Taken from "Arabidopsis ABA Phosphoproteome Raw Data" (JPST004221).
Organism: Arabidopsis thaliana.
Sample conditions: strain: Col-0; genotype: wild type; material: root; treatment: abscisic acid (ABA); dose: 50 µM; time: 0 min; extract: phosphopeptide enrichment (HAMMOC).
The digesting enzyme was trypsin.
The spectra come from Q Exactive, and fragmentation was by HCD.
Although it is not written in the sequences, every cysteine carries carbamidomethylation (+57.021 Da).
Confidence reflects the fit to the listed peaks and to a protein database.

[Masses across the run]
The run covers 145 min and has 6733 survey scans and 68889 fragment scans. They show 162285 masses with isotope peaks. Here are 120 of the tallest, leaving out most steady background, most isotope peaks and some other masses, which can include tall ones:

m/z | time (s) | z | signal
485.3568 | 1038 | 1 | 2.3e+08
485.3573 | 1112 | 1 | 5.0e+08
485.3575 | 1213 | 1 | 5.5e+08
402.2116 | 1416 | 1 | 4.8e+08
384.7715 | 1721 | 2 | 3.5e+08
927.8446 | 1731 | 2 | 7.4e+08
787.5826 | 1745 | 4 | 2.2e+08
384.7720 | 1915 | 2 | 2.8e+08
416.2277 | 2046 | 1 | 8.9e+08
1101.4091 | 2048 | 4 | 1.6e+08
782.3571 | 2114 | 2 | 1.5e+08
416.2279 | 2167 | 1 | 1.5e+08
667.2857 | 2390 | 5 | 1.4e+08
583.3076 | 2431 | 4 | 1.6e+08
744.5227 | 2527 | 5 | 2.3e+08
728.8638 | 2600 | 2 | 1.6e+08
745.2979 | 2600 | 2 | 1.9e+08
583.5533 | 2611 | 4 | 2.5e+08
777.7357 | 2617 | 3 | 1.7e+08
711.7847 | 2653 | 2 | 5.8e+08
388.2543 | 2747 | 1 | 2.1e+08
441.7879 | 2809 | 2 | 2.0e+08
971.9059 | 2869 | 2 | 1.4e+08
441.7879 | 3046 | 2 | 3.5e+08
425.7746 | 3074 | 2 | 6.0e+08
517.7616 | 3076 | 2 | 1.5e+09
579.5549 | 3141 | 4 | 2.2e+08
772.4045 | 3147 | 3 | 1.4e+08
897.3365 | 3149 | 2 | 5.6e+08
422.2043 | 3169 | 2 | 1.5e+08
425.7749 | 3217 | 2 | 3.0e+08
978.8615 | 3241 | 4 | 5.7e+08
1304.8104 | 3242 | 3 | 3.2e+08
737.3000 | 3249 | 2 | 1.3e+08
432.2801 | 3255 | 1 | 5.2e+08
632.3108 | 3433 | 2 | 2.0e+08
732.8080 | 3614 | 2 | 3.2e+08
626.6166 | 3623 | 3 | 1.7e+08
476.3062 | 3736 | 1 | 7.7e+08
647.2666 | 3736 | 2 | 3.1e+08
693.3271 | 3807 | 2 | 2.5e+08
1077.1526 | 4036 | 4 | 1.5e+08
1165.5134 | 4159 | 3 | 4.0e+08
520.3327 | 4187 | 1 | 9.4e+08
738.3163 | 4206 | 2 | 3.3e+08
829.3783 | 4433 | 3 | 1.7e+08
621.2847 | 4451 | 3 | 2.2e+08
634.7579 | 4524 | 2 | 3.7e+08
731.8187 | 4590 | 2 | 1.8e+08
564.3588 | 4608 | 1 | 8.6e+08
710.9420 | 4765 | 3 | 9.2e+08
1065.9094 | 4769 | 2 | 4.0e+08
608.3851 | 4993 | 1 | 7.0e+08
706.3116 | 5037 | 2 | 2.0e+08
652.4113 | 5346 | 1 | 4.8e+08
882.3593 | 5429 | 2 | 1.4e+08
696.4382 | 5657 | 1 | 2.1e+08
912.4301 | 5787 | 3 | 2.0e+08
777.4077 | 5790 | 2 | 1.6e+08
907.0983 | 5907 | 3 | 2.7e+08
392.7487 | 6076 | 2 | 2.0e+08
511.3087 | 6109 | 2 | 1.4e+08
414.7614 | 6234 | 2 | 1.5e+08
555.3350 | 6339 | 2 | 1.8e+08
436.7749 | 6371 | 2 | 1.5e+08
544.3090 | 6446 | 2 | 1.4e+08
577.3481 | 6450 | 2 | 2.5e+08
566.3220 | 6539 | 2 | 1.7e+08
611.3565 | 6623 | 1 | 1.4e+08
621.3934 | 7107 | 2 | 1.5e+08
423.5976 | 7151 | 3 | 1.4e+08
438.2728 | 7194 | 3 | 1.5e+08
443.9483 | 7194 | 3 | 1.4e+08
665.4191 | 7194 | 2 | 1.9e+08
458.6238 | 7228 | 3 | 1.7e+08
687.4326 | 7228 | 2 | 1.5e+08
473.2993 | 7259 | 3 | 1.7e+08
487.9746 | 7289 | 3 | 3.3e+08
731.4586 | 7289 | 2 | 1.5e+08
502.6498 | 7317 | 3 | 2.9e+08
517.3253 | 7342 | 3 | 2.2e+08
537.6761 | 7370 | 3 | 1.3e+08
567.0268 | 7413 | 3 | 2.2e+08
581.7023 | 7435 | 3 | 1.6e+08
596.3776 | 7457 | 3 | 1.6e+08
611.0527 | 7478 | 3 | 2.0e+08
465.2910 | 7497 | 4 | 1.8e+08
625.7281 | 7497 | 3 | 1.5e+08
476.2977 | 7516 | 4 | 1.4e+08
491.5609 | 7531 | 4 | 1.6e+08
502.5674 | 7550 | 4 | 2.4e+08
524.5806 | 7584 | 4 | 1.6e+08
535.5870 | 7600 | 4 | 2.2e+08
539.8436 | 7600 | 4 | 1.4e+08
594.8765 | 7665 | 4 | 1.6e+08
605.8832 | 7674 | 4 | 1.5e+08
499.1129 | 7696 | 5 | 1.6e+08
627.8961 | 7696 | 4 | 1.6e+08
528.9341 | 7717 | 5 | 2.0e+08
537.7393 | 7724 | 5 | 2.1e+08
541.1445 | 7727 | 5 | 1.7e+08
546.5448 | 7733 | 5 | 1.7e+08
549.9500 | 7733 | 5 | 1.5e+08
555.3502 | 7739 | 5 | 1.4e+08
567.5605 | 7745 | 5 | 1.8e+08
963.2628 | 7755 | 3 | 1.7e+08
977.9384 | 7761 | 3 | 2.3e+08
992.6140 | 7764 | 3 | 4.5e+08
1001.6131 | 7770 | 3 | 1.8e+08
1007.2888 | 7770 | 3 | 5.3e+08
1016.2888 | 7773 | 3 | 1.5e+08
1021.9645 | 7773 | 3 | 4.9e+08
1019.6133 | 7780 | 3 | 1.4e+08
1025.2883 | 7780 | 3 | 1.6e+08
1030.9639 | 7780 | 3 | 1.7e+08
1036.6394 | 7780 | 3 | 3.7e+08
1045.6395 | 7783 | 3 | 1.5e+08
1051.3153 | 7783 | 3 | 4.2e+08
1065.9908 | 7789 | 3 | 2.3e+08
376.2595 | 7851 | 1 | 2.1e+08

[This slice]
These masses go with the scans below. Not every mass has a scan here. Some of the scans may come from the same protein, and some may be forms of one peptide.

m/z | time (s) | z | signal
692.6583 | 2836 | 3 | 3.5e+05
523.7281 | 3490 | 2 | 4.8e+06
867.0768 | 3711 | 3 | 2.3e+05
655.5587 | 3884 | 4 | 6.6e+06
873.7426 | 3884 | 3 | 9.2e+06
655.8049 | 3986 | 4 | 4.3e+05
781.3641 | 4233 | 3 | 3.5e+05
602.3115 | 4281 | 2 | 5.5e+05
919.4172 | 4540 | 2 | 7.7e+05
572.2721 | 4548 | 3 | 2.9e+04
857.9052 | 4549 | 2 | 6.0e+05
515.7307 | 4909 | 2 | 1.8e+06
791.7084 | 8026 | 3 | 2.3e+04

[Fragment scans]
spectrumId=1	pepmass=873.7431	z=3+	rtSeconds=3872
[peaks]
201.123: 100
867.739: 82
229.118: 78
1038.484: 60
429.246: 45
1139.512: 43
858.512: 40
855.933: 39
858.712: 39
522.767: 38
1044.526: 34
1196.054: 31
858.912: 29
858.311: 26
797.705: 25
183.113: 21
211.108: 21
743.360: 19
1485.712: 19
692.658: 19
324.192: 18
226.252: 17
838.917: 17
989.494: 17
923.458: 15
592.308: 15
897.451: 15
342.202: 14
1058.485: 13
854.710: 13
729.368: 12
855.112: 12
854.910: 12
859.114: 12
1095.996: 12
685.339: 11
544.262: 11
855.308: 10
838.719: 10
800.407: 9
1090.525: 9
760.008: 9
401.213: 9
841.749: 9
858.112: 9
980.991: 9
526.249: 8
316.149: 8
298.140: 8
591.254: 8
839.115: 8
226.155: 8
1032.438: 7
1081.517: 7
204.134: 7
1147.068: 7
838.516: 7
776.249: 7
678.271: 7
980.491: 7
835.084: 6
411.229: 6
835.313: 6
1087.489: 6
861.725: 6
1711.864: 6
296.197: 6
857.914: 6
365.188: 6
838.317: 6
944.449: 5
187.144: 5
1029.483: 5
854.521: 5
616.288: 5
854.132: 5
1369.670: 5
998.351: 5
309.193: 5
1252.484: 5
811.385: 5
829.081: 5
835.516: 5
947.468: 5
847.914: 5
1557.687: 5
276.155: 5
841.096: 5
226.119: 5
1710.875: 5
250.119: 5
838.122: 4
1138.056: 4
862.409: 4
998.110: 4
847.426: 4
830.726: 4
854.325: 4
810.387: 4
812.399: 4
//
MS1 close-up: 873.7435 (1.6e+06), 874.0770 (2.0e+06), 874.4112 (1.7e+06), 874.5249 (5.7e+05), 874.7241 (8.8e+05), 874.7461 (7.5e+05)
Assigned peaks: 204.13 = y2 +GK; 429.25 = y4 +PQ; 592.31 = y5 +Y; 729.37 = y6 +H; 365.19 = y6^2+; 800.41 = y7 +A; 947.47 = y8 +F; 1044.53 = y9 +P; 522.77 = y9^2+; 1485.71 = y13; 743.36 = y13^2+; 855.93 = y15^2+ +PK; 1038.48 = y18^2+ +PST[Phospho]; 1139.51 = y20^2+ +SD; 760.01 = y20^3+; 1196.05 = y21^2+ +I; 797.71 = y21^3+; 830.73 = y22^3+ +V; 229.12 = b2 +EV; 342.20 = b3 +I; 544.26 = b5 +SD; 616.29 = b11^2+; 1096.00 = b19^2+; 847.43 = y15-17^2+; 897.45 = y16-98^2+; 989.49 = y18-98^2+; 1029.48 = y18-18^2+; 1090.53 = y20-98^2+; 1147.07 = y21-98^2+; 211.11 = b2-18; 324.19 = b3-18; 526.25 = b5-18; 811.39 = b8-98; 1557.69 = b14-18; 201.12 = a2; 867.74 = precursor-18^3+; 226.12 = internal PQ; 226.16 = internal PK; 298.14 = internal ISD-18; 316.15 = internal ISD; 591.25 = internal PST[Phospho]PK
Best hit: EVISDPST[Phospho]PKPNTEPFAHYPQGK
Confidence: high, 95%
Protein: AMP deaminase (AMPD, O80452)

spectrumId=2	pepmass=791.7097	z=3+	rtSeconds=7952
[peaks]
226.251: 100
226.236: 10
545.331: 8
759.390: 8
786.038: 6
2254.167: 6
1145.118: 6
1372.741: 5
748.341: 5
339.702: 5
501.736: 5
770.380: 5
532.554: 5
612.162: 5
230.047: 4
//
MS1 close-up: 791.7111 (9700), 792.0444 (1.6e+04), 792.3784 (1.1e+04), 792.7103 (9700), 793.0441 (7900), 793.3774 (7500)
Assigned peaks: no ion series assigned
Best hit: no peptide assigned

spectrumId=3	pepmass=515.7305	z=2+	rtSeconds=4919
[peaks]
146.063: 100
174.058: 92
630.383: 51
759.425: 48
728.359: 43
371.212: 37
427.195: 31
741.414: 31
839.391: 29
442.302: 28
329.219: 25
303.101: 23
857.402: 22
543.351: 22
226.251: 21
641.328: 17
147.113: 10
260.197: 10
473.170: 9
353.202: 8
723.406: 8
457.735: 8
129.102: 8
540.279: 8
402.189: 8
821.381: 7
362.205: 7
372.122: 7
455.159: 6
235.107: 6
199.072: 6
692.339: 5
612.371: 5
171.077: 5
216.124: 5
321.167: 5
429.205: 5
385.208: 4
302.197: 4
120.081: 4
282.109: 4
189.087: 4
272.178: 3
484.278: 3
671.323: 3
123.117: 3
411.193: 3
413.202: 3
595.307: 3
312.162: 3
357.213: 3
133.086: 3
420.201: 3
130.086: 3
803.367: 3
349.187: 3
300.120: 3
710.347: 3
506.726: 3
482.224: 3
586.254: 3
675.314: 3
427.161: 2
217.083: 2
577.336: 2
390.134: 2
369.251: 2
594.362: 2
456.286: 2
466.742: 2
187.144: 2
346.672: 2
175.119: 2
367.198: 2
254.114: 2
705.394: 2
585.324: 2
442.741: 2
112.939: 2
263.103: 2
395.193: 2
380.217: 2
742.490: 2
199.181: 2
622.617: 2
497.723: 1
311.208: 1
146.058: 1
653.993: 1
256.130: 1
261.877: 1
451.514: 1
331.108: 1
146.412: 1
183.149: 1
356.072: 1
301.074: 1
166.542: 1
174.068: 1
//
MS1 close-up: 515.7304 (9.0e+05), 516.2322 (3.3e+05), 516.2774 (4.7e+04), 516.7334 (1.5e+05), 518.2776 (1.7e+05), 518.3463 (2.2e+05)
Assigned peaks: 147.11 = y1 +K; 260.20 = y2 +L; 427.20 = y3 +S[Phospho]; 540.28 = y4 +I; 641.33 = y5 +T; 321.17 = y5^2+; 728.36 = y6 +S; 857.40 = y7 +E; 429.21 = y7^2+; 174.06 = b1 +[Acetyl]-M; 303.10 = b2 +E; 390.13 = b3 +S; 129.10 = y1-18; 130.09 = y1-17; 329.22 = y3-98; 442.30 = y4-98; 543.35 = y5-98; 272.18 = y5-98^2+; 312.16 = y5-18^2+; 630.38 = y6-98; 710.35 = y6-18; 759.43 = y7-98; 839.39 = y7-18; 380.22 = y7-98^2+; 420.20 = y7-18^2+; 372.12 = b3-18; 473.17 = b4-18; 586.25 = b5-18; 146.06 = a1; 466.74 = precursor-98^2+; 506.73 = precursor-18^2+; 171.08 = internal ST-18; 189.09 = internal ST; 199.07 = internal ES-18; 217.08 = internal ES
Best hit: [Acetyl]-MESTIS[Phospho]LK
Confidence: very high, 99%
Protein: Mitochondrial import receptor subunit TOM7-1 (TOM7-1, Q9ASY8)

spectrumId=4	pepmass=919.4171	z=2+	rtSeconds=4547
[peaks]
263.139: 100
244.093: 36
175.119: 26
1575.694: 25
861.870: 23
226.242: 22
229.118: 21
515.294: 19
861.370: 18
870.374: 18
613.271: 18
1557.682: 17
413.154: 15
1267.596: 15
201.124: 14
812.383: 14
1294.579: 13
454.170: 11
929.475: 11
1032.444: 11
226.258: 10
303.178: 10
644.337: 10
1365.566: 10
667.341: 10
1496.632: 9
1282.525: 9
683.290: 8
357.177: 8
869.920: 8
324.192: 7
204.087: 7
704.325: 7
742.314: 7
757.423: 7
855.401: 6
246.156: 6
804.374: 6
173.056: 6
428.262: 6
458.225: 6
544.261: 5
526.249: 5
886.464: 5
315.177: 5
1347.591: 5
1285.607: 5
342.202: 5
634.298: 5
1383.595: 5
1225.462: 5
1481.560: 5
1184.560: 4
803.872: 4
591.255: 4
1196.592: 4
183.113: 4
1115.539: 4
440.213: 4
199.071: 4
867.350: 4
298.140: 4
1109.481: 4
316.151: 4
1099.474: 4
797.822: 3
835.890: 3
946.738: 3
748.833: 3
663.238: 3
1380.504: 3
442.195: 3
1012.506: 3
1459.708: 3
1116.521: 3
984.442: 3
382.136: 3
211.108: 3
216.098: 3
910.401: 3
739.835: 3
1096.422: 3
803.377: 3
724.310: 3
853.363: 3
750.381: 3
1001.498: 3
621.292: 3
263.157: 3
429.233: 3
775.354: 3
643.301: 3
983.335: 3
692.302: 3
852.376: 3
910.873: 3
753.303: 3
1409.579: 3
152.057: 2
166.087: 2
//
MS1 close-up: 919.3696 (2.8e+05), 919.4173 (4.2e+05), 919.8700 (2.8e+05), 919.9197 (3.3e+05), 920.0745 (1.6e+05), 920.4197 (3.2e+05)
Compared with scan 1, this peptide measures about 781.39 Da lighter. Recurring here: that scan's b2, b3 and b5. Moved by the same mass: that scan's y9 to 263.14 (y2 here), y13 to 704.33 (y6 here).
Assigned peaks: 166.09 = y1 +F; 263.14 = y2 +P; 704.33 = y6; 929.48 = y8 +PK; 1294.58 = y11 +PST[Phospho]; 1496.63 = y13 +SD; 229.12 = b2 +EV; 342.20 = b3 +I; 429.23 = b4 +S; 544.26 = b5 +D; 1575.69 = b14; 1012.51 = y9-98; 1196.59 = y11-98; 211.11 = b2-18; 324.19 = b3-18; 526.25 = b5-18; 1557.68 = b14-18; 201.12 = a2; 910.40 = precursor-18^2+; 298.14 = internal ISD-18; 316.15 = internal ISD; 442.20 = internal PNTE; 591.26 = internal PST[Phospho]PK; 667.34 = internal PKPNTE
Best hit: EVISDPST[Phospho]PKPNTEPF
Confidence: high, 85%
Lower-ranked matches: EVISDPS[Phospho]TPKPNTEPF (very low, 10%)
Protein: AMP deaminase (AMPD, O80452)

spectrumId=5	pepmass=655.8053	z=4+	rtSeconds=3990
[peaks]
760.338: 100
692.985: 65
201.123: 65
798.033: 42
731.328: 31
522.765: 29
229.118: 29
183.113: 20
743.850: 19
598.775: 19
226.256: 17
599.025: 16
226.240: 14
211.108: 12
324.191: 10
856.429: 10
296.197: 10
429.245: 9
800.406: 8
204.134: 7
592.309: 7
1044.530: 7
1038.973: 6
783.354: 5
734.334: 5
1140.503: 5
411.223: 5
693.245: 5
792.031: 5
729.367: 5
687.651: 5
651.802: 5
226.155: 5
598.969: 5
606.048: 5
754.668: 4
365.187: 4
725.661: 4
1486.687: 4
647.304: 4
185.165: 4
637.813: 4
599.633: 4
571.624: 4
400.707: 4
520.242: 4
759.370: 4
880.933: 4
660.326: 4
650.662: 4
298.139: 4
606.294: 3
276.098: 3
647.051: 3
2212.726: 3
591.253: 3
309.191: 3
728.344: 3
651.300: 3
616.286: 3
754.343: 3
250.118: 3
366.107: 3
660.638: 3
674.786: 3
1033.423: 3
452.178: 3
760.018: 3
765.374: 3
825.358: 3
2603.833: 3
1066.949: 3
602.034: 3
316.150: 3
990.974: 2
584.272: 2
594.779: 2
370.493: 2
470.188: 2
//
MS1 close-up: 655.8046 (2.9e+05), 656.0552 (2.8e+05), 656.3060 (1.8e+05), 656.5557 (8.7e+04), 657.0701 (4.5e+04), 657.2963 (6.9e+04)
Relative to scan 1, this peptide measures about 0.98 Da heavier. Shared peaks include that scan's y2, y4, y5, y6, y6^2+, y7, y9 and y9^2+. Moved by the same mass, divided by the ion's charge: scan 1's y13 to 1486.69, y13^2+ to 743.85, y15^2+ to 856.43, y18^2+ to 1038.97, y20^3+ to 760.34.
Assigned peaks: 204.13 = y2 +GK; 429.25 = y4 +PQ; 592.31 = y5 +Y; 729.37 = y6 +H; 365.19 = y6^2+; 800.41 = y7 +A; 400.71 = y7^2+; 1044.53 = y9 +PF; 522.77 = y9^2+; 637.81 = y11^2+ +TE; 1486.69 = y13 +PN[Deamidated]; 743.85 = y13^2+; 856.43 = y15^2+ +PK; 660.64 = y17^3+ +ST[Phospho]; 1038.97 = y18^2+ +P; 692.99 = y18^3+; 760.34 = y20^3+ +SD; 798.03 = y21^3+ +I; 598.78 = y21^4+; 229.12 = b2 +EV; 728.34 = b7; 616.29 = b11^2+; 731.33 = b19^3+; 825.36 = b22^3+ +PQG; 211.11 = b2-18; 324.19 = b3-18; 411.22 = b4-18; 201.12 = a2; 651.30 = precursor-18^4+; 226.16 = internal PK; 298.14 = internal ISD-18; 316.15 = internal ISD; 366.11 = internal PST[Phospho]; 591.25 = internal PST[Phospho]PK; 599.03 = y21^4+ iso1
Best hit: EVISDPST[Phospho]PKPN[Deamidated]TEPFAHYPQGK
Confidence: high, 90%
Protein: AMP deaminase (AMPD, O80452)

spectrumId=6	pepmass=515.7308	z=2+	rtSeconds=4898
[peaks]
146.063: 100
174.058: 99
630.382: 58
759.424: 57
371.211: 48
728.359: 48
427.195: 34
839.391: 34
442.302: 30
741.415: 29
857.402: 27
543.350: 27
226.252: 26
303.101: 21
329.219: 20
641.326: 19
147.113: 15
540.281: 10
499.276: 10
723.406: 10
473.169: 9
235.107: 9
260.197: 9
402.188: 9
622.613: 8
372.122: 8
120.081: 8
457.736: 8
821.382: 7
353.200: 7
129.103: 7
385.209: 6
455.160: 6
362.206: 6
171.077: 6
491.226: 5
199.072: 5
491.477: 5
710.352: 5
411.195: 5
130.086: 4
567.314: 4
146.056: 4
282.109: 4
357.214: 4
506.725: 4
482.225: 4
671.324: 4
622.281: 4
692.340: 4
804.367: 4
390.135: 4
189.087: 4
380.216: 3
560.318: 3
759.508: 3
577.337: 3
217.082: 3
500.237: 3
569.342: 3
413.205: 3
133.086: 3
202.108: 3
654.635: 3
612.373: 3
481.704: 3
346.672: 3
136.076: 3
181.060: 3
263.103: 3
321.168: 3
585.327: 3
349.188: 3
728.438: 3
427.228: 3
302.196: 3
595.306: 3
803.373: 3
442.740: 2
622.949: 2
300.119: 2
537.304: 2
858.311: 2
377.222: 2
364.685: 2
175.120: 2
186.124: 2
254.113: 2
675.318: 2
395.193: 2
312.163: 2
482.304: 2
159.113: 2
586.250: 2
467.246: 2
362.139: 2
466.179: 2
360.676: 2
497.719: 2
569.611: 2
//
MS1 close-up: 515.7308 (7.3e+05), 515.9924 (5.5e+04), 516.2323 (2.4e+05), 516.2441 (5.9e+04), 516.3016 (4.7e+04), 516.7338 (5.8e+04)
Same precursor as scan 3 and at about the same time. The peaks in common include scan 3's y1, y2, y3, y4, y5, y5^2+, y6 and y7.
Assigned peaks: 147.11 = y1 +K; 260.20 = y2 +L; 427.20 = y3 +S[Phospho]; 540.28 = y4 +I; 641.33 = y5 +T; 321.17 = y5^2+; 728.36 = y6 +S; 364.69 = y6^2+; 857.40 = y7 +E; 174.06 = b1 +[Acetyl]-M; 303.10 = b2 +E; 390.14 = b3 +S; 129.10 = y1-18; 130.09 = y1-17; 329.22 = y3-98; 442.30 = y4-98; 543.35 = y5-98; 312.16 = y5-18^2+; 630.38 = y6-98; 710.35 = y6-18; 759.42 = y7-98; 839.39 = y7-18; 380.22 = y7-98^2+; 372.12 = b3-18; 473.17 = b4-18; 586.25 = b5-18; 146.06 = a1; 362.14 = a3; 506.73 = precursor-18^2+; 171.08 = internal ST-18; 189.09 = internal ST; 199.07 = internal ES-18; 217.08 = internal ES
Best hit: [Acetyl]-MESTIS[Phospho]LK
Confidence: very high, 99%
Protein: Mitochondrial import receptor subunit TOM7-1 (TOM7-1, Q9ASY8)

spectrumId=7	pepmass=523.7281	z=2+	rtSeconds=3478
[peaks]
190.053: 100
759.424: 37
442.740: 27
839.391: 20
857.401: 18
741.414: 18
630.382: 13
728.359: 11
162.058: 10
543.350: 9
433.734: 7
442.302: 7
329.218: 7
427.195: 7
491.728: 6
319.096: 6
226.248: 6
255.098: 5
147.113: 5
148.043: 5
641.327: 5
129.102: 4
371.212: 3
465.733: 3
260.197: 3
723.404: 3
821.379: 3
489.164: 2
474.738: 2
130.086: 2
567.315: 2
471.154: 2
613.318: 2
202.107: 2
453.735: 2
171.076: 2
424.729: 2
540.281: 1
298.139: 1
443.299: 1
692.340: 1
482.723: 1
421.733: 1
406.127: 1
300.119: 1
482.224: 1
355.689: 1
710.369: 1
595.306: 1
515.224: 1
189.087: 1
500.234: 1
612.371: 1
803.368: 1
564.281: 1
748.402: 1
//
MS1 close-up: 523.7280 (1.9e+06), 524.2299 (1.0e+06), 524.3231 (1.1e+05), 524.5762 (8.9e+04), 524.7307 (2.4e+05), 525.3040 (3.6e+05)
Compared with scan 6, this peptide measures about 15.99 Da heavier. The peaks in common include scan 6's y1, y2, y3, y4, y5, y6 and y7. Moved by the same mass: that scan's b1 to 190.05, b2 to 319.10, b3 to 406.13.
Assigned peaks: 147.11 = y1 +K; 260.20 = y2 +L; 427.20 = y3 +S[Phospho]; 540.28 = y4 +I; 641.33 = y5 +T; 728.36 = y6 +S; 857.40 = y7 +E; 190.05 = b1 +[Acetyl]-M[Oxidation]; 319.10 = b2 +E; 406.13 = b3 +S; 129.10 = y1-18; 130.09 = y1-17; 329.22 = y3-98; 442.30 = y4-98; 543.35 = y5-98; 630.38 = y6-98; 759.42 = y7-98; 839.39 = y7-18; 255.10 = b2-64; 489.16 = b4-18; 162.06 = a1; 474.74 = precursor-98^2+; 491.73 = precursor-64^2+; 171.08 = internal ST-18; 189.09 = internal ST
Best hit: [Acetyl]-M[Oxidation]ESTIS[Phospho]LK
Confidence: very high, 99%
Protein: Mitochondrial import receptor subunit TOM7-1 (TOM7-1, Q9ASY8)

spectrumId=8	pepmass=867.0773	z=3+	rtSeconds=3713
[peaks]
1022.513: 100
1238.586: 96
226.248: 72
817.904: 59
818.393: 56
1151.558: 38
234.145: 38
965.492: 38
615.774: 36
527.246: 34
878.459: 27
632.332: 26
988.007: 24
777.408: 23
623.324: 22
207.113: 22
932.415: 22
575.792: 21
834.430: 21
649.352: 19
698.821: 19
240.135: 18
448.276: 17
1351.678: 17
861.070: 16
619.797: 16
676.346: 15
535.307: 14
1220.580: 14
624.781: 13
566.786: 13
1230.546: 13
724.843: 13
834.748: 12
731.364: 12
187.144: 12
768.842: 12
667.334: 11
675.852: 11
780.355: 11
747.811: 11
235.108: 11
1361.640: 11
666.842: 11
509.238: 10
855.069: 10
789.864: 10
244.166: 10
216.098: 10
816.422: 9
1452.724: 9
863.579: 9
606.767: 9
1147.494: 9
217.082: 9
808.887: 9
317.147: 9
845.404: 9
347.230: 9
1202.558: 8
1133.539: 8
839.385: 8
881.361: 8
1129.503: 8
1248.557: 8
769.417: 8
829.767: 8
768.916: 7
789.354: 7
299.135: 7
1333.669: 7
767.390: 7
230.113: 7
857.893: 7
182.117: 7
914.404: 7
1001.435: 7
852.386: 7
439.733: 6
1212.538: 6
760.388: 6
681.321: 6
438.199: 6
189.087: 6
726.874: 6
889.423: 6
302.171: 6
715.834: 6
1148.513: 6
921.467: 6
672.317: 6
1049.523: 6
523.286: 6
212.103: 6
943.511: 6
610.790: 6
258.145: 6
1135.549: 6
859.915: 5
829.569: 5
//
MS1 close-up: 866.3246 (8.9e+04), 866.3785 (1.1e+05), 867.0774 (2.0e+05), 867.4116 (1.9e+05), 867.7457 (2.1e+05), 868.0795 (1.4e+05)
Assigned peaks: 234.15 = y2 +SK; 347.23 = y3 +L; 448.28 = y4 +T; 535.31 = y5 +S; 649.35 = y6 +N; 777.41 = y7 +Q; 878.46 = y8 +T; 439.73 = y8^2+; 965.49 = y9 +S; 1022.51 = y10 +G; 1151.56 = y11 +E; 1238.59 = y12 +S; 619.80 = y12^2+; 1351.68 = y13 +L; 676.35 = y13^2+; 1452.72 = y14 +T; 726.87 = y14^2+; 988.01 = y19^2+; 258.15 = b2 +EK; 932.42 = b8; 1147.49 = b10 +SQ; 1248.56 = b11 +T; 624.78 = b11^2+; 1361.64 = b12 +L; 681.32 = b12^2+; 724.84 = b13^2+ +S; 789.35 = b14^2+ +E; 632.33 = y6-17; 760.39 = y7-17; 1133.54 = y11-18; 1220.58 = y12-18; 610.79 = y12-18^2+; 1333.67 = y13-18; 667.33 = y13-18^2+; 240.14 = b2-18; 527.25 = b5-98; 914.40 = b8-18; 921.47 = b9-98; 1001.44 = b9-18; 1049.52 = b10-98; 1129.50 = b10-18; 1230.55 = b11-18; 575.79 = b11-98^2+; 615.77 = b11-18^2+; 672.32 = b12-18^2+; 675.85 = b13-98^2+; 715.83 = b13-18^2+; 780.36 = b14-18^2+; 852.39 = b16-18^2+; 834.43 = precursor-98^3+; 861.07 = precursor-18^3+; 189.09 = internal ST; 212.10 = internal QT-18; 216.10 = internal SQ; 217.08 = internal SE; 230.11 = internal QT; 299.14 = internal SQT-18; 302.17 = internal TLS; 317.15 = internal SQT; 523.29 = internal PPISQ
Best hit: EKEAS[Phospho]PPISQTLSEGSTQNSTLSK
Confidence: very high, 99%
Protein: Alpha-taxilin-like protein (At5g50840, F4KAG0)

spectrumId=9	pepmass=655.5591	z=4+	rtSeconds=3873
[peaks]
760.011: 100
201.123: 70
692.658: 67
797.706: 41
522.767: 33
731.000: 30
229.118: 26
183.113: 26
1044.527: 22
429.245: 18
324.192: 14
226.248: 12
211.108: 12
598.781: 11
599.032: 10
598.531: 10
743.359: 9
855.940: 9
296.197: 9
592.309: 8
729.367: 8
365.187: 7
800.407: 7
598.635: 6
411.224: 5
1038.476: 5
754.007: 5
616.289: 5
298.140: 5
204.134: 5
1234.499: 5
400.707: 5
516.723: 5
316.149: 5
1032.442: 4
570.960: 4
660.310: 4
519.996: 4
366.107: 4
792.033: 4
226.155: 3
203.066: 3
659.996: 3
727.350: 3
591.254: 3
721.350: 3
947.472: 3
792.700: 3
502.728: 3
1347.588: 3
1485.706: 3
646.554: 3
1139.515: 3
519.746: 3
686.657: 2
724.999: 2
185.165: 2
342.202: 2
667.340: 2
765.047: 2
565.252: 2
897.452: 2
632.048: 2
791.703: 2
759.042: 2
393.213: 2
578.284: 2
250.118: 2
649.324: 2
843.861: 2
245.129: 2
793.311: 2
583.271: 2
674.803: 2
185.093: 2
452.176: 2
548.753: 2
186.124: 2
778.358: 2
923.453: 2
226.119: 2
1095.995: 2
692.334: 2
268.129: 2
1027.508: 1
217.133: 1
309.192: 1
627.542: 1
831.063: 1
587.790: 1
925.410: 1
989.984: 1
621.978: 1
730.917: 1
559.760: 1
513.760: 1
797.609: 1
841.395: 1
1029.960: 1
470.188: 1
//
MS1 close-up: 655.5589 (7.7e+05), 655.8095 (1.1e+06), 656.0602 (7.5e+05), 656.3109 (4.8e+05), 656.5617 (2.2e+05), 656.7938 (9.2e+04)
Same neutral mass as scan 1, at another charge and at about the same time. Recurring here: scan 1's y9^2+, y13, y13^2+, y15^2+, y18^2+, y20^2+, y20^3+ and y21^3+.
Assigned peaks: 204.13 = y2 +GK; 429.25 = y4 +PQ; 592.31 = y5 +Y; 729.37 = y6 +H; 365.19 = y6^2+; 800.41 = y7 +A; 400.71 = y7^2+; 947.47 = y8 +F; 1044.53 = y9 +P; 522.77 = y9^2+; 1485.71 = y13; 743.36 = y13^2+; 855.94 = y15^2+ +PK; 570.96 = y15^3+; 660.31 = y17^3+ +ST[Phospho]; 1038.48 = y18^2+ +P; 692.66 = y18^3+; 1139.52 = y20^2+ +SD; 760.01 = y20^3+; 797.71 = y21^3+ +I; 598.53 = y21^4+; 229.12 = b2 +EV; 342.20 = b3 +I; 616.29 = b11^2+; 1096.00 = b19^2+; 731.00 = b19^3+; 186.12 = y2-18; 1027.51 = y9-17; 578.28 = y10-18^2+; 897.45 = y16-98^2+; 1029.96 = y18-17^2+; 211.11 = b2-18; 324.19 = b3-18; 411.22 = b4-18; 201.12 = a2; 185.09 = internal PS; 203.07 = internal SD; 217.13 = internal PF-28; 226.12 = internal PQ; 226.16 = internal PK; 245.13 = internal PF; 298.14 = internal ISD-18; 316.15 = internal ISD; 366.11 = internal PST[Phospho]; 591.25 = internal PST[Phospho]PK; 667.34 = internal PKPNTE; 598.78 = y21^4+ iso1; 599.03 = y21^4+ iso2
Best hit: EVISDPST[Phospho]PKPNTEPFAHYPQGK
Confidence: high, 90%
Lower-ranked matches: EVISDPS[Phospho]TPKPNTEPFAHYPQGK (very low, 5%)
Protein: AMP deaminase (AMPD, O80452)

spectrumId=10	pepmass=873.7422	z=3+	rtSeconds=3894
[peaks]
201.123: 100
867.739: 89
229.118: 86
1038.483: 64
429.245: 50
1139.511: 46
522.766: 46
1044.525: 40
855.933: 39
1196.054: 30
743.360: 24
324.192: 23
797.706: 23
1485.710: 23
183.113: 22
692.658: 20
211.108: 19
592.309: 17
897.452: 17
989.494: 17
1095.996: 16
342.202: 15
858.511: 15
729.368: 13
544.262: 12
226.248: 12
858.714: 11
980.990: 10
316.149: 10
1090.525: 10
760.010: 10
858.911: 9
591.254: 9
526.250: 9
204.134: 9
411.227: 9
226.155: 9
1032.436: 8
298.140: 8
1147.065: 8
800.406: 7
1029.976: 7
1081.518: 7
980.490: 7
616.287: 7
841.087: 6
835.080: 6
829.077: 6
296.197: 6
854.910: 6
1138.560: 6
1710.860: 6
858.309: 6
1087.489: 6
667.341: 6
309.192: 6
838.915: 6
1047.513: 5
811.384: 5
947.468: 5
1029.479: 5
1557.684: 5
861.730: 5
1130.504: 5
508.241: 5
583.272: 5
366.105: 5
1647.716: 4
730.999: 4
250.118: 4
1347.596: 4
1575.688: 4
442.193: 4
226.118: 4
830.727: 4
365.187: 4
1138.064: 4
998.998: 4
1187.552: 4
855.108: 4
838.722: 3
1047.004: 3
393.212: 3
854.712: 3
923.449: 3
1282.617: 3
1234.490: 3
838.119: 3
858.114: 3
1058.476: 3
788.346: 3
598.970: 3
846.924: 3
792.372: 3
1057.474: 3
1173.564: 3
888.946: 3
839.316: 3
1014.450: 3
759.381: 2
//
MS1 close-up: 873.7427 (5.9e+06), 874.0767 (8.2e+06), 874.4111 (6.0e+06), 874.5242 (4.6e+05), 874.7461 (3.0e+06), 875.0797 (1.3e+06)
The same neutral mass as scan 9, in a different charge state and at about the same time. Recurring here: scan 9's y9^2+, y13, y13^2+, y15^2+, y18^2+, y20^2+, y20^3+ and y21^3+.
Assigned peaks: 204.13 = y2 +GK; 429.25 = y4 +PQ; 592.31 = y5 +Y; 729.37 = y6 +H; 365.19 = y6^2+; 800.41 = y7 +A; 947.47 = y8 +F; 1044.53 = y9 +P; 522.77 = y9^2+; 1173.56 = y10 +E; 1485.71 = y13 +PNT; 743.36 = y13^2+; 1710.86 = y15 +PK; 855.93 = y15^2+; 1038.48 = y18^2+ +PST[Phospho]; 1139.51 = y20^2+ +SD; 760.01 = y20^3+; 1196.05 = y21^2+ +I; 797.71 = y21^3+; 830.73 = y22^3+ +V; 229.12 = b2 +EV; 342.20 = b3 +I; 544.26 = b5 +SD; 616.29 = b11^2+; 1575.69 = b14 +NTE; 788.35 = b14^2+; 1014.45 = b18^2+; 1096.00 = b19^2+ +Y; 846.92 = y15-18^2+; 897.45 = y16-98^2+; 989.49 = y18-98^2+; 1029.48 = y18-18^2+; 1029.98 = y18-17^2+; 1090.53 = y20-98^2+; 1130.50 = y20-18^2+; 1147.07 = y21-98^2+; 211.11 = b2-18; 324.19 = b3-18; 411.23 = b4-18; 526.25 = b5-18; 811.38 = b8-98; 1557.68 = b14-18; 1047.00 = b19-98^2+; 201.12 = a2; 841.09 = precursor-98^3+; 867.74 = precursor-18^3+; 226.12 = internal PQ; 226.16 = internal PK; 298.14 = internal ISD-18; 316.15 = internal ISD; 366.11 = internal PST[Phospho]; 442.19 = internal PNTE; 591.25 = internal PST[Phospho]PK; 667.34 = internal PKPNTE; 1047.51 = b19-98^2+ iso1
Best hit: EVISDPST[Phospho]PKPNTEPFAHYPQGK
Confidence: high, 95%
Protein: AMP deaminase (AMPD, O80452)

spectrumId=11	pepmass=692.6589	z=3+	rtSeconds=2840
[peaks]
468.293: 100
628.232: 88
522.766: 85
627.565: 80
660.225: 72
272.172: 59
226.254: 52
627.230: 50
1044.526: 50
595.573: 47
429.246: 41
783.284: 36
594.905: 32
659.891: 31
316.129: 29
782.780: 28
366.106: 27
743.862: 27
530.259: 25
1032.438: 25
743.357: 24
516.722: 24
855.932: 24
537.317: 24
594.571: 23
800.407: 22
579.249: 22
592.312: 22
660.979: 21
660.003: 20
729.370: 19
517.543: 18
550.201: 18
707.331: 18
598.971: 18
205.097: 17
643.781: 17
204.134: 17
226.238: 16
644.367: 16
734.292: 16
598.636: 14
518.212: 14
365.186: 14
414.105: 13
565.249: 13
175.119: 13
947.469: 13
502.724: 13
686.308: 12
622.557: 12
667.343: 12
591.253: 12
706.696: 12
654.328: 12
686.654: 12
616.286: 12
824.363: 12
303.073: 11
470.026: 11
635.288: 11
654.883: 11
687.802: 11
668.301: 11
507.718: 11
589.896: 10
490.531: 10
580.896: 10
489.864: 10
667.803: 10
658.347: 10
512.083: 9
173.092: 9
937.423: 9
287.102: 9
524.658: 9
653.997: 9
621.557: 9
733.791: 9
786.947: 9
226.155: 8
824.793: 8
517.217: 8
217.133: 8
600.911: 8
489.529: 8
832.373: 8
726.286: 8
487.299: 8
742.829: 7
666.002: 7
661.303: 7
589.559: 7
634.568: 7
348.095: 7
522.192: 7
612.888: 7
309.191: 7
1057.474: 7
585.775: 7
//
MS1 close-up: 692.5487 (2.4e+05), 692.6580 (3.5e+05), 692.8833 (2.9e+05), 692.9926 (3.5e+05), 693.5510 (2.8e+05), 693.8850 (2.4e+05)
Against scan 10, the neutral mass is about 543.25 Da lighter. The peaks in common include that scan's y6, y6^2+, y7, y8, y9, y9^2+, y13^2+ and y15^2+. Shifted by that mass, divided by the ion's charge: scan 10's b14 to 1032.44 (b9 here), b14^2+ to 516.72 (b9^2+ here), b18^2+ to 742.83 (b13^2+ here), b19^2+ to 824.36 (b14^2+ here).
Assigned peaks: 204.13 = y2 +GK; 429.25 = y4 +PQ; 592.31 = y5 +Y; 729.37 = y6 +H; 365.19 = y6^2+; 800.41 = y7 +A; 947.47 = y8 +F; 1044.53 = y9 +P; 522.77 = y9^2+; 743.36 = y13^2+; 855.93 = y15^2+ +PK; 366.11 = b3 +PS[Phospho]T; 591.25 = b5 +PK; 1032.44 = b9; 516.72 = b9^2+; 565.25 = b10^2+ +P; 742.83 = b13^2+ +FAH; 824.36 = b14^2+ +Y; 348.10 = b3-18; 507.72 = b9-18^2+; 660.00 = precursor-98^3+; 686.65 = precursor-18^3+; 616.29 = internal PFAHY; 667.34 = internal PKPNTE; 743.86 = y13^2+ iso1
Best hit: PS[Phospho]TPKPNTEPFAHYPQGK
Confidence: moderate, 70%
Lower-ranked matches: PST[Phospho]PKPNTEPFAHYPQGK (very low, 25%)
Protein: AMP deaminase (AMPD, O80452)

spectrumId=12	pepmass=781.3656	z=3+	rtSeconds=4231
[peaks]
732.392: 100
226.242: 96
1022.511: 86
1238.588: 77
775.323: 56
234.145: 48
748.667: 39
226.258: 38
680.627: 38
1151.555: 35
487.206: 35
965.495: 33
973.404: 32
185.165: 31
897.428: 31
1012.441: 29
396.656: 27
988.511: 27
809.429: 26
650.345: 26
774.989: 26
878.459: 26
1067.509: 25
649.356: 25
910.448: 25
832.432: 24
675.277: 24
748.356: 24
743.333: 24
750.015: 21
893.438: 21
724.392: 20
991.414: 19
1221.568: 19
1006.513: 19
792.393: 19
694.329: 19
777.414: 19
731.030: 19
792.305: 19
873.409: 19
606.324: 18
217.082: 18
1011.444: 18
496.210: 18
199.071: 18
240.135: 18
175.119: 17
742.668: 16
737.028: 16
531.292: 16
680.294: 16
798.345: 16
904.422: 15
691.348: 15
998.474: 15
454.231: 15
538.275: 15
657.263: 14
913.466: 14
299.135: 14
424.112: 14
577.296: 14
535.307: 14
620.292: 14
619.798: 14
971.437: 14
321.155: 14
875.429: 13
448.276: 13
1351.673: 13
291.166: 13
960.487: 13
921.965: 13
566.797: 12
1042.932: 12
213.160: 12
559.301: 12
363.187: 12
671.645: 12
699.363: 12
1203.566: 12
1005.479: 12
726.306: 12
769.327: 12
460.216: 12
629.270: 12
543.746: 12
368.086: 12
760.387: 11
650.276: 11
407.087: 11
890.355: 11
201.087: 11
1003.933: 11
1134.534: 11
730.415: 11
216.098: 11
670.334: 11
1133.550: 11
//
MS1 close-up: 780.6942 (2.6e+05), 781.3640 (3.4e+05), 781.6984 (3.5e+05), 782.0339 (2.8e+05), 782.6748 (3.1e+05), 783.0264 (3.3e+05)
Compared with scan 8, the neutral mass is about 257.14 Da lighter. Shared peaks include scan 8's y7, y8, y9, y10, y11, y12, y12^2+ and y13. Moved by the same mass: that scan's b8 to 675.28 (b6 here), b11 to 991.41 (b9 here).
Assigned peaks: 234.15 = y2 +SK; 448.28 = y4 +TL; 535.31 = y5 +S; 649.36 = y6 +N; 777.41 = y7 +Q; 878.46 = y8 +T; 965.50 = y9 +S; 1022.51 = y10 +G; 1151.56 = y11 +E; 1238.59 = y12 +S; 619.80 = y12^2+; 1351.67 = y13 +L; 201.09 = b2 +EA; 368.09 = b3 +S[Phospho]; 675.28 = b6 +PPI; 991.41 = b9 +SQT; 760.39 = y7-17; 1005.48 = y10-17; 1133.55 = y11-18; 1134.53 = y11-17; 1221.57 = y12-17; 577.30 = b6-98; 657.26 = b6-18; 792.39 = b8-98; 893.44 = b9-98; 973.40 = b9-18; 1006.51 = b10-98
Best hit: EAS[Phospho]PPISQTLSEGSTQNSTLSK
Confidence: very high, 99%
Protein: Alpha-taxilin-like protein (At5g50840, F4KAG0)

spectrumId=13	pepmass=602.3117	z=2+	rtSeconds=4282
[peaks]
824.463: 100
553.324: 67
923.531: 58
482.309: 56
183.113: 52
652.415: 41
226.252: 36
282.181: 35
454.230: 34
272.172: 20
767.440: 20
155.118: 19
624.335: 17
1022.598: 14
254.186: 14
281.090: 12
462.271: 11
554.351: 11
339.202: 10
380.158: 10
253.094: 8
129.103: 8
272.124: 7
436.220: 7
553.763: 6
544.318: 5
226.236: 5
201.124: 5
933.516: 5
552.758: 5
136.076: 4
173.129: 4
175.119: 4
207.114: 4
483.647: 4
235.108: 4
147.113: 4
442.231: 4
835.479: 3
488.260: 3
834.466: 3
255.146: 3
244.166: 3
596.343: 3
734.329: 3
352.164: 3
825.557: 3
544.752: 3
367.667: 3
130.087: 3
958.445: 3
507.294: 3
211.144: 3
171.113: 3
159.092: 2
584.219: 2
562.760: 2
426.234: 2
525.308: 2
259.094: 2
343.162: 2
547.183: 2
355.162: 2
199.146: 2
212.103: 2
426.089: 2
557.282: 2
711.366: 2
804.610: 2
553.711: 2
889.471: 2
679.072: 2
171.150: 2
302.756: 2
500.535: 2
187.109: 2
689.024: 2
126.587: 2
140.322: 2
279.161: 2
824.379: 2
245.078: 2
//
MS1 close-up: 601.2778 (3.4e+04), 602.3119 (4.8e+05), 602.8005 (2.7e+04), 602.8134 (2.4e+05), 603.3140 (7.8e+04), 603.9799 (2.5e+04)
Assigned peaks: 175.12 = y1 +R; 272.17 = y2 +P; 482.31 = y4 +PI; 652.42 = y6 +VA; 767.44 = y7 +D; 824.46 = y8 +G; 923.53 = y9 +V; 462.27 = y9^2+; 1022.60 = y10 +V; 281.09 = b2 +T[Phospho]V; 380.16 = b3 +V; 255.15 = y2-17; 183.11 = b2-98; 282.18 = b3-98; 339.20 = b4-98; 454.23 = b5-98; 624.34 = b7-98; 834.47 = b9-98; 253.09 = a2; 352.16 = a3; 553.32 = precursor-98^2+; 171.11 = internal VA; 171.15 = internal VV-28; 199.15 = internal VV; 211.14 = internal PI; 272.12 = internal VGD; 343.16 = internal GDVA
Best hit: T[Phospho]VVGDVAPIPR
Confidence: very high, 99%
Protein: Amino acid transporter AVT6A (AVT6A, Q9LI61)

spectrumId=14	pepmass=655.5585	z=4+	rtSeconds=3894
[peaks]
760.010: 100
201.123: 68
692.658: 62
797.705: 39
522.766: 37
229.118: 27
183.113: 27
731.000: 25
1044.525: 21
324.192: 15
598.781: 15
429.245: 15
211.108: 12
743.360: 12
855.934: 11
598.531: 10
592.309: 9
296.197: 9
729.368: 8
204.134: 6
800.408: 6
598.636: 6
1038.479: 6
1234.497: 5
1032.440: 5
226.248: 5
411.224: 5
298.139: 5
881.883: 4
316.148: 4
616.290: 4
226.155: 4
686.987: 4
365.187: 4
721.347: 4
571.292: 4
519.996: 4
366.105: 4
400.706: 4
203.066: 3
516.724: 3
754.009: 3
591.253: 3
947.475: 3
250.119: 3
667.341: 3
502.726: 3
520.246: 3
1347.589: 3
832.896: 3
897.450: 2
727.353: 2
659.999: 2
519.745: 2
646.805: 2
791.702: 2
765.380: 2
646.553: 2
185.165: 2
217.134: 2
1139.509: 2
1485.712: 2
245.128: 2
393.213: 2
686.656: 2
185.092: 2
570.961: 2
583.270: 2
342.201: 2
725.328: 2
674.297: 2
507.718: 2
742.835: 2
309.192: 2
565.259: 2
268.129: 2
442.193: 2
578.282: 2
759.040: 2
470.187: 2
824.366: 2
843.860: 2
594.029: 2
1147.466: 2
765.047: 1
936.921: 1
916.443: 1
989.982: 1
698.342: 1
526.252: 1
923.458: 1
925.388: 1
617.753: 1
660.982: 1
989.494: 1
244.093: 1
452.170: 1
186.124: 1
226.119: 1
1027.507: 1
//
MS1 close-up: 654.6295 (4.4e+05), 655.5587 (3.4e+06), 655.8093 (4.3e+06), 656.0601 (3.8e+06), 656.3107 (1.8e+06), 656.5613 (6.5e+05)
Same neutral mass as scan 10, in a different charge state and at about the same time. Shared peaks include that scan's y9^2+, y13, y13^2+, y15^2+, y18^2+, y20^2+, y20^3+ and y21^3+.
Assigned peaks: 204.13 = y2 +GK; 429.25 = y4 +PQ; 592.31 = y5 +Y; 729.37 = y6 +H; 365.19 = y6^2+; 800.41 = y7 +A; 400.71 = y7^2+; 947.48 = y8 +F; 1044.53 = y9 +P; 522.77 = y9^2+; 1485.71 = y13; 743.36 = y13^2+; 855.93 = y15^2+ +PK; 570.96 = y15^3+; 1038.48 = y18^2+ +PST[Phospho]; 692.66 = y18^3+; 1139.51 = y20^2+ +SD; 760.01 = y20^3+; 797.71 = y21^3+ +I; 598.53 = y21^4+; 229.12 = b2 +EV; 342.20 = b3 +I; 616.29 = b11^2+; 731.00 = b19^3+; 186.12 = y2-18; 1027.51 = y9-17; 578.28 = y10-18^2+; 897.45 = y16-98^2+; 989.49 = y18-98^2+; 211.11 = b2-18; 324.19 = b3-18; 411.22 = b4-18; 526.25 = b5-18; 936.92 = b17-18^2+; 201.12 = a2; 185.09 = internal PS; 203.07 = internal SD; 217.13 = internal PF-28; 226.12 = internal PQ; 226.16 = internal PK; 245.13 = internal PF; 298.14 = internal ISD-18; 316.15 = internal ISD; 366.11 = internal PST[Phospho]; 442.19 = internal PNTE; 591.25 = internal PST[Phospho]PK; 667.34 = internal PKPNTE; 571.29 = y15^3+ iso1; 598.78 = y21^4+ iso1
Best hit: EVISDPST[Phospho]PKPNTEPFAHYPQGK
Confidence: high, 90%
Lower-ranked matches: EVISDPS[Phospho]TPKPNTEPFAHYPQGK (very low, 5%)
Protein: AMP deaminase (AMPD, O80452)

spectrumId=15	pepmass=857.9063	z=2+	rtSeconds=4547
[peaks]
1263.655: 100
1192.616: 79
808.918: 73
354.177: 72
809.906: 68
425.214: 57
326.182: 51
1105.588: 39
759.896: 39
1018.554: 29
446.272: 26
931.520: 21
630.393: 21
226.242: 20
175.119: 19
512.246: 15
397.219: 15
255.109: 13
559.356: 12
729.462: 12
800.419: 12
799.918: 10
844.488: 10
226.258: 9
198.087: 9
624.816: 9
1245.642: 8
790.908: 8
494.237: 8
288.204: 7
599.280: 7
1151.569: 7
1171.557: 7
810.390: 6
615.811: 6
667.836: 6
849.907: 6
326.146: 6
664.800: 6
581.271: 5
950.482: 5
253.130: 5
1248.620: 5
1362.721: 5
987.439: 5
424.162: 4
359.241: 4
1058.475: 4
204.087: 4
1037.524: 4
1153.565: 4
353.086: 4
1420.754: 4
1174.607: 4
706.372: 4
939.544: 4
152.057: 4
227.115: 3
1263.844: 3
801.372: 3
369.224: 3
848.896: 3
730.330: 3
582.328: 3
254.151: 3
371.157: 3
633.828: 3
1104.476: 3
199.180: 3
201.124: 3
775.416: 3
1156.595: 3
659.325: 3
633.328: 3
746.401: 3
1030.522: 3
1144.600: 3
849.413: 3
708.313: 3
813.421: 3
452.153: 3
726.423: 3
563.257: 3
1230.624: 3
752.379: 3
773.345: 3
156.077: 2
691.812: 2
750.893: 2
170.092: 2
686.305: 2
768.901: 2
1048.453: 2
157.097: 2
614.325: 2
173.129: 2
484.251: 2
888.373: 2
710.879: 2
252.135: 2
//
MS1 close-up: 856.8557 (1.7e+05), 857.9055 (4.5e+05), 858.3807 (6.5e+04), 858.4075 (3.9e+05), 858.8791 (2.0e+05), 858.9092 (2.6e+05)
Assigned peaks: 175.12 = y1 +R; 288.20 = y2 +L; 359.24 = y3 +A; 446.27 = y4 +S; 559.36 = y5 +I; 630.39 = y6 +A; 729.46 = y7 +V; 844.49 = y8 +D; 931.52 = y9 +S; 1018.55 = y10 +S; 1105.59 = y11 +S; 1192.62 = y12 +S; 1263.66 = y13 +A; 1362.72 = y14 +V; 353.09 = b4; 452.15 = b5 +V; 1174.61 = y12-18; 1245.64 = y13-18; 198.09 = b3-98; 255.11 = b4-98; 354.18 = b5-98; 425.21 = b6-98; 512.25 = b7-98; 599.28 = b8-98; 686.31 = b9-98; 773.35 = b10-98; 888.37 = b11-98; 987.44 = b12-98; 1058.48 = b13-98; 1171.56 = b14-98; 424.16 = a5; 808.92 = precursor-98^2+; 848.90 = precursor-18^2+; 157.10 = internal GV; 173.13 = internal IS-28; 201.12 = internal IS
Best hit: GS[Phospho]AGVASSSSDVAISALR
Confidence: very high, 99%
Protein: Vacuole membrane protein KMS1 (KMS1, Q5XF36)

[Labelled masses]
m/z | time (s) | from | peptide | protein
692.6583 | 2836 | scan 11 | PS[Phospho]TPKPNTEPFAHYPQGK (site uncertain) | AMPD
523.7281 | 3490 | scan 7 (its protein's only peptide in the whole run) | [Acetyl]-M[Oxidation]ESTIS[Phospho]LK | TOM7-1 (rests on one peptide)
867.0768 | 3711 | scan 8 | EKEAS[Phospho]PPISQTLSEGSTQNSTLSK | Alpha-taxilin-like protein (F4KAG0)
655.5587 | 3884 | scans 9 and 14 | EVISDPST[Phospho]PKPNTEPFAHYPQGK (site uncertain) | AMPD
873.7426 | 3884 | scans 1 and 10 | EVISDPST[Phospho]PKPNTEPFAHYPQGK | AMPD
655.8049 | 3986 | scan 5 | EVISDPST[Phospho]PKPN[Deamidated]TEPFAHYPQGK | AMPD
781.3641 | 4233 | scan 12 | EAS[Phospho]PPISQTLSEGSTQNSTLSK | Alpha-taxilin-like protein (F4KAG0)
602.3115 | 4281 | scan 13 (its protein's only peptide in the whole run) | T[Phospho]VVGDVAPIPR | AVT6A (rests on one peptide)
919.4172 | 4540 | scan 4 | EVISDPST[Phospho]PKPNTEPF (site uncertain) | AMPD
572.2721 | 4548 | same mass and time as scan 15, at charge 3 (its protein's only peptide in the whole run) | GS[Phospho]AGVASSSSDVAISALR | KMS1 (rests on one peptide)
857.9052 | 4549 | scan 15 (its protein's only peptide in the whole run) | GS[Phospho]AGVASSSSDVAISALR | KMS1 (rests on one peptide)
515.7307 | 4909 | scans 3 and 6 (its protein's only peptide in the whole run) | [Acetyl]-MESTIS[Phospho]LK | TOM7-1 (rests on one peptide)
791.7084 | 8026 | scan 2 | unlabelled | -

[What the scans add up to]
- Scans 1, 4, 5, 9, 10, 11 and 14: 3 peptides of AMP deaminase (AMPD, O80452). These scans cover residues 273-295 of its 839 residues.
- Scans 8 and 12: 2 peptides of Alpha-taxilin-like protein (At5g50840, F4KAG0). These scans cover residues 87-110 of its 405 residues.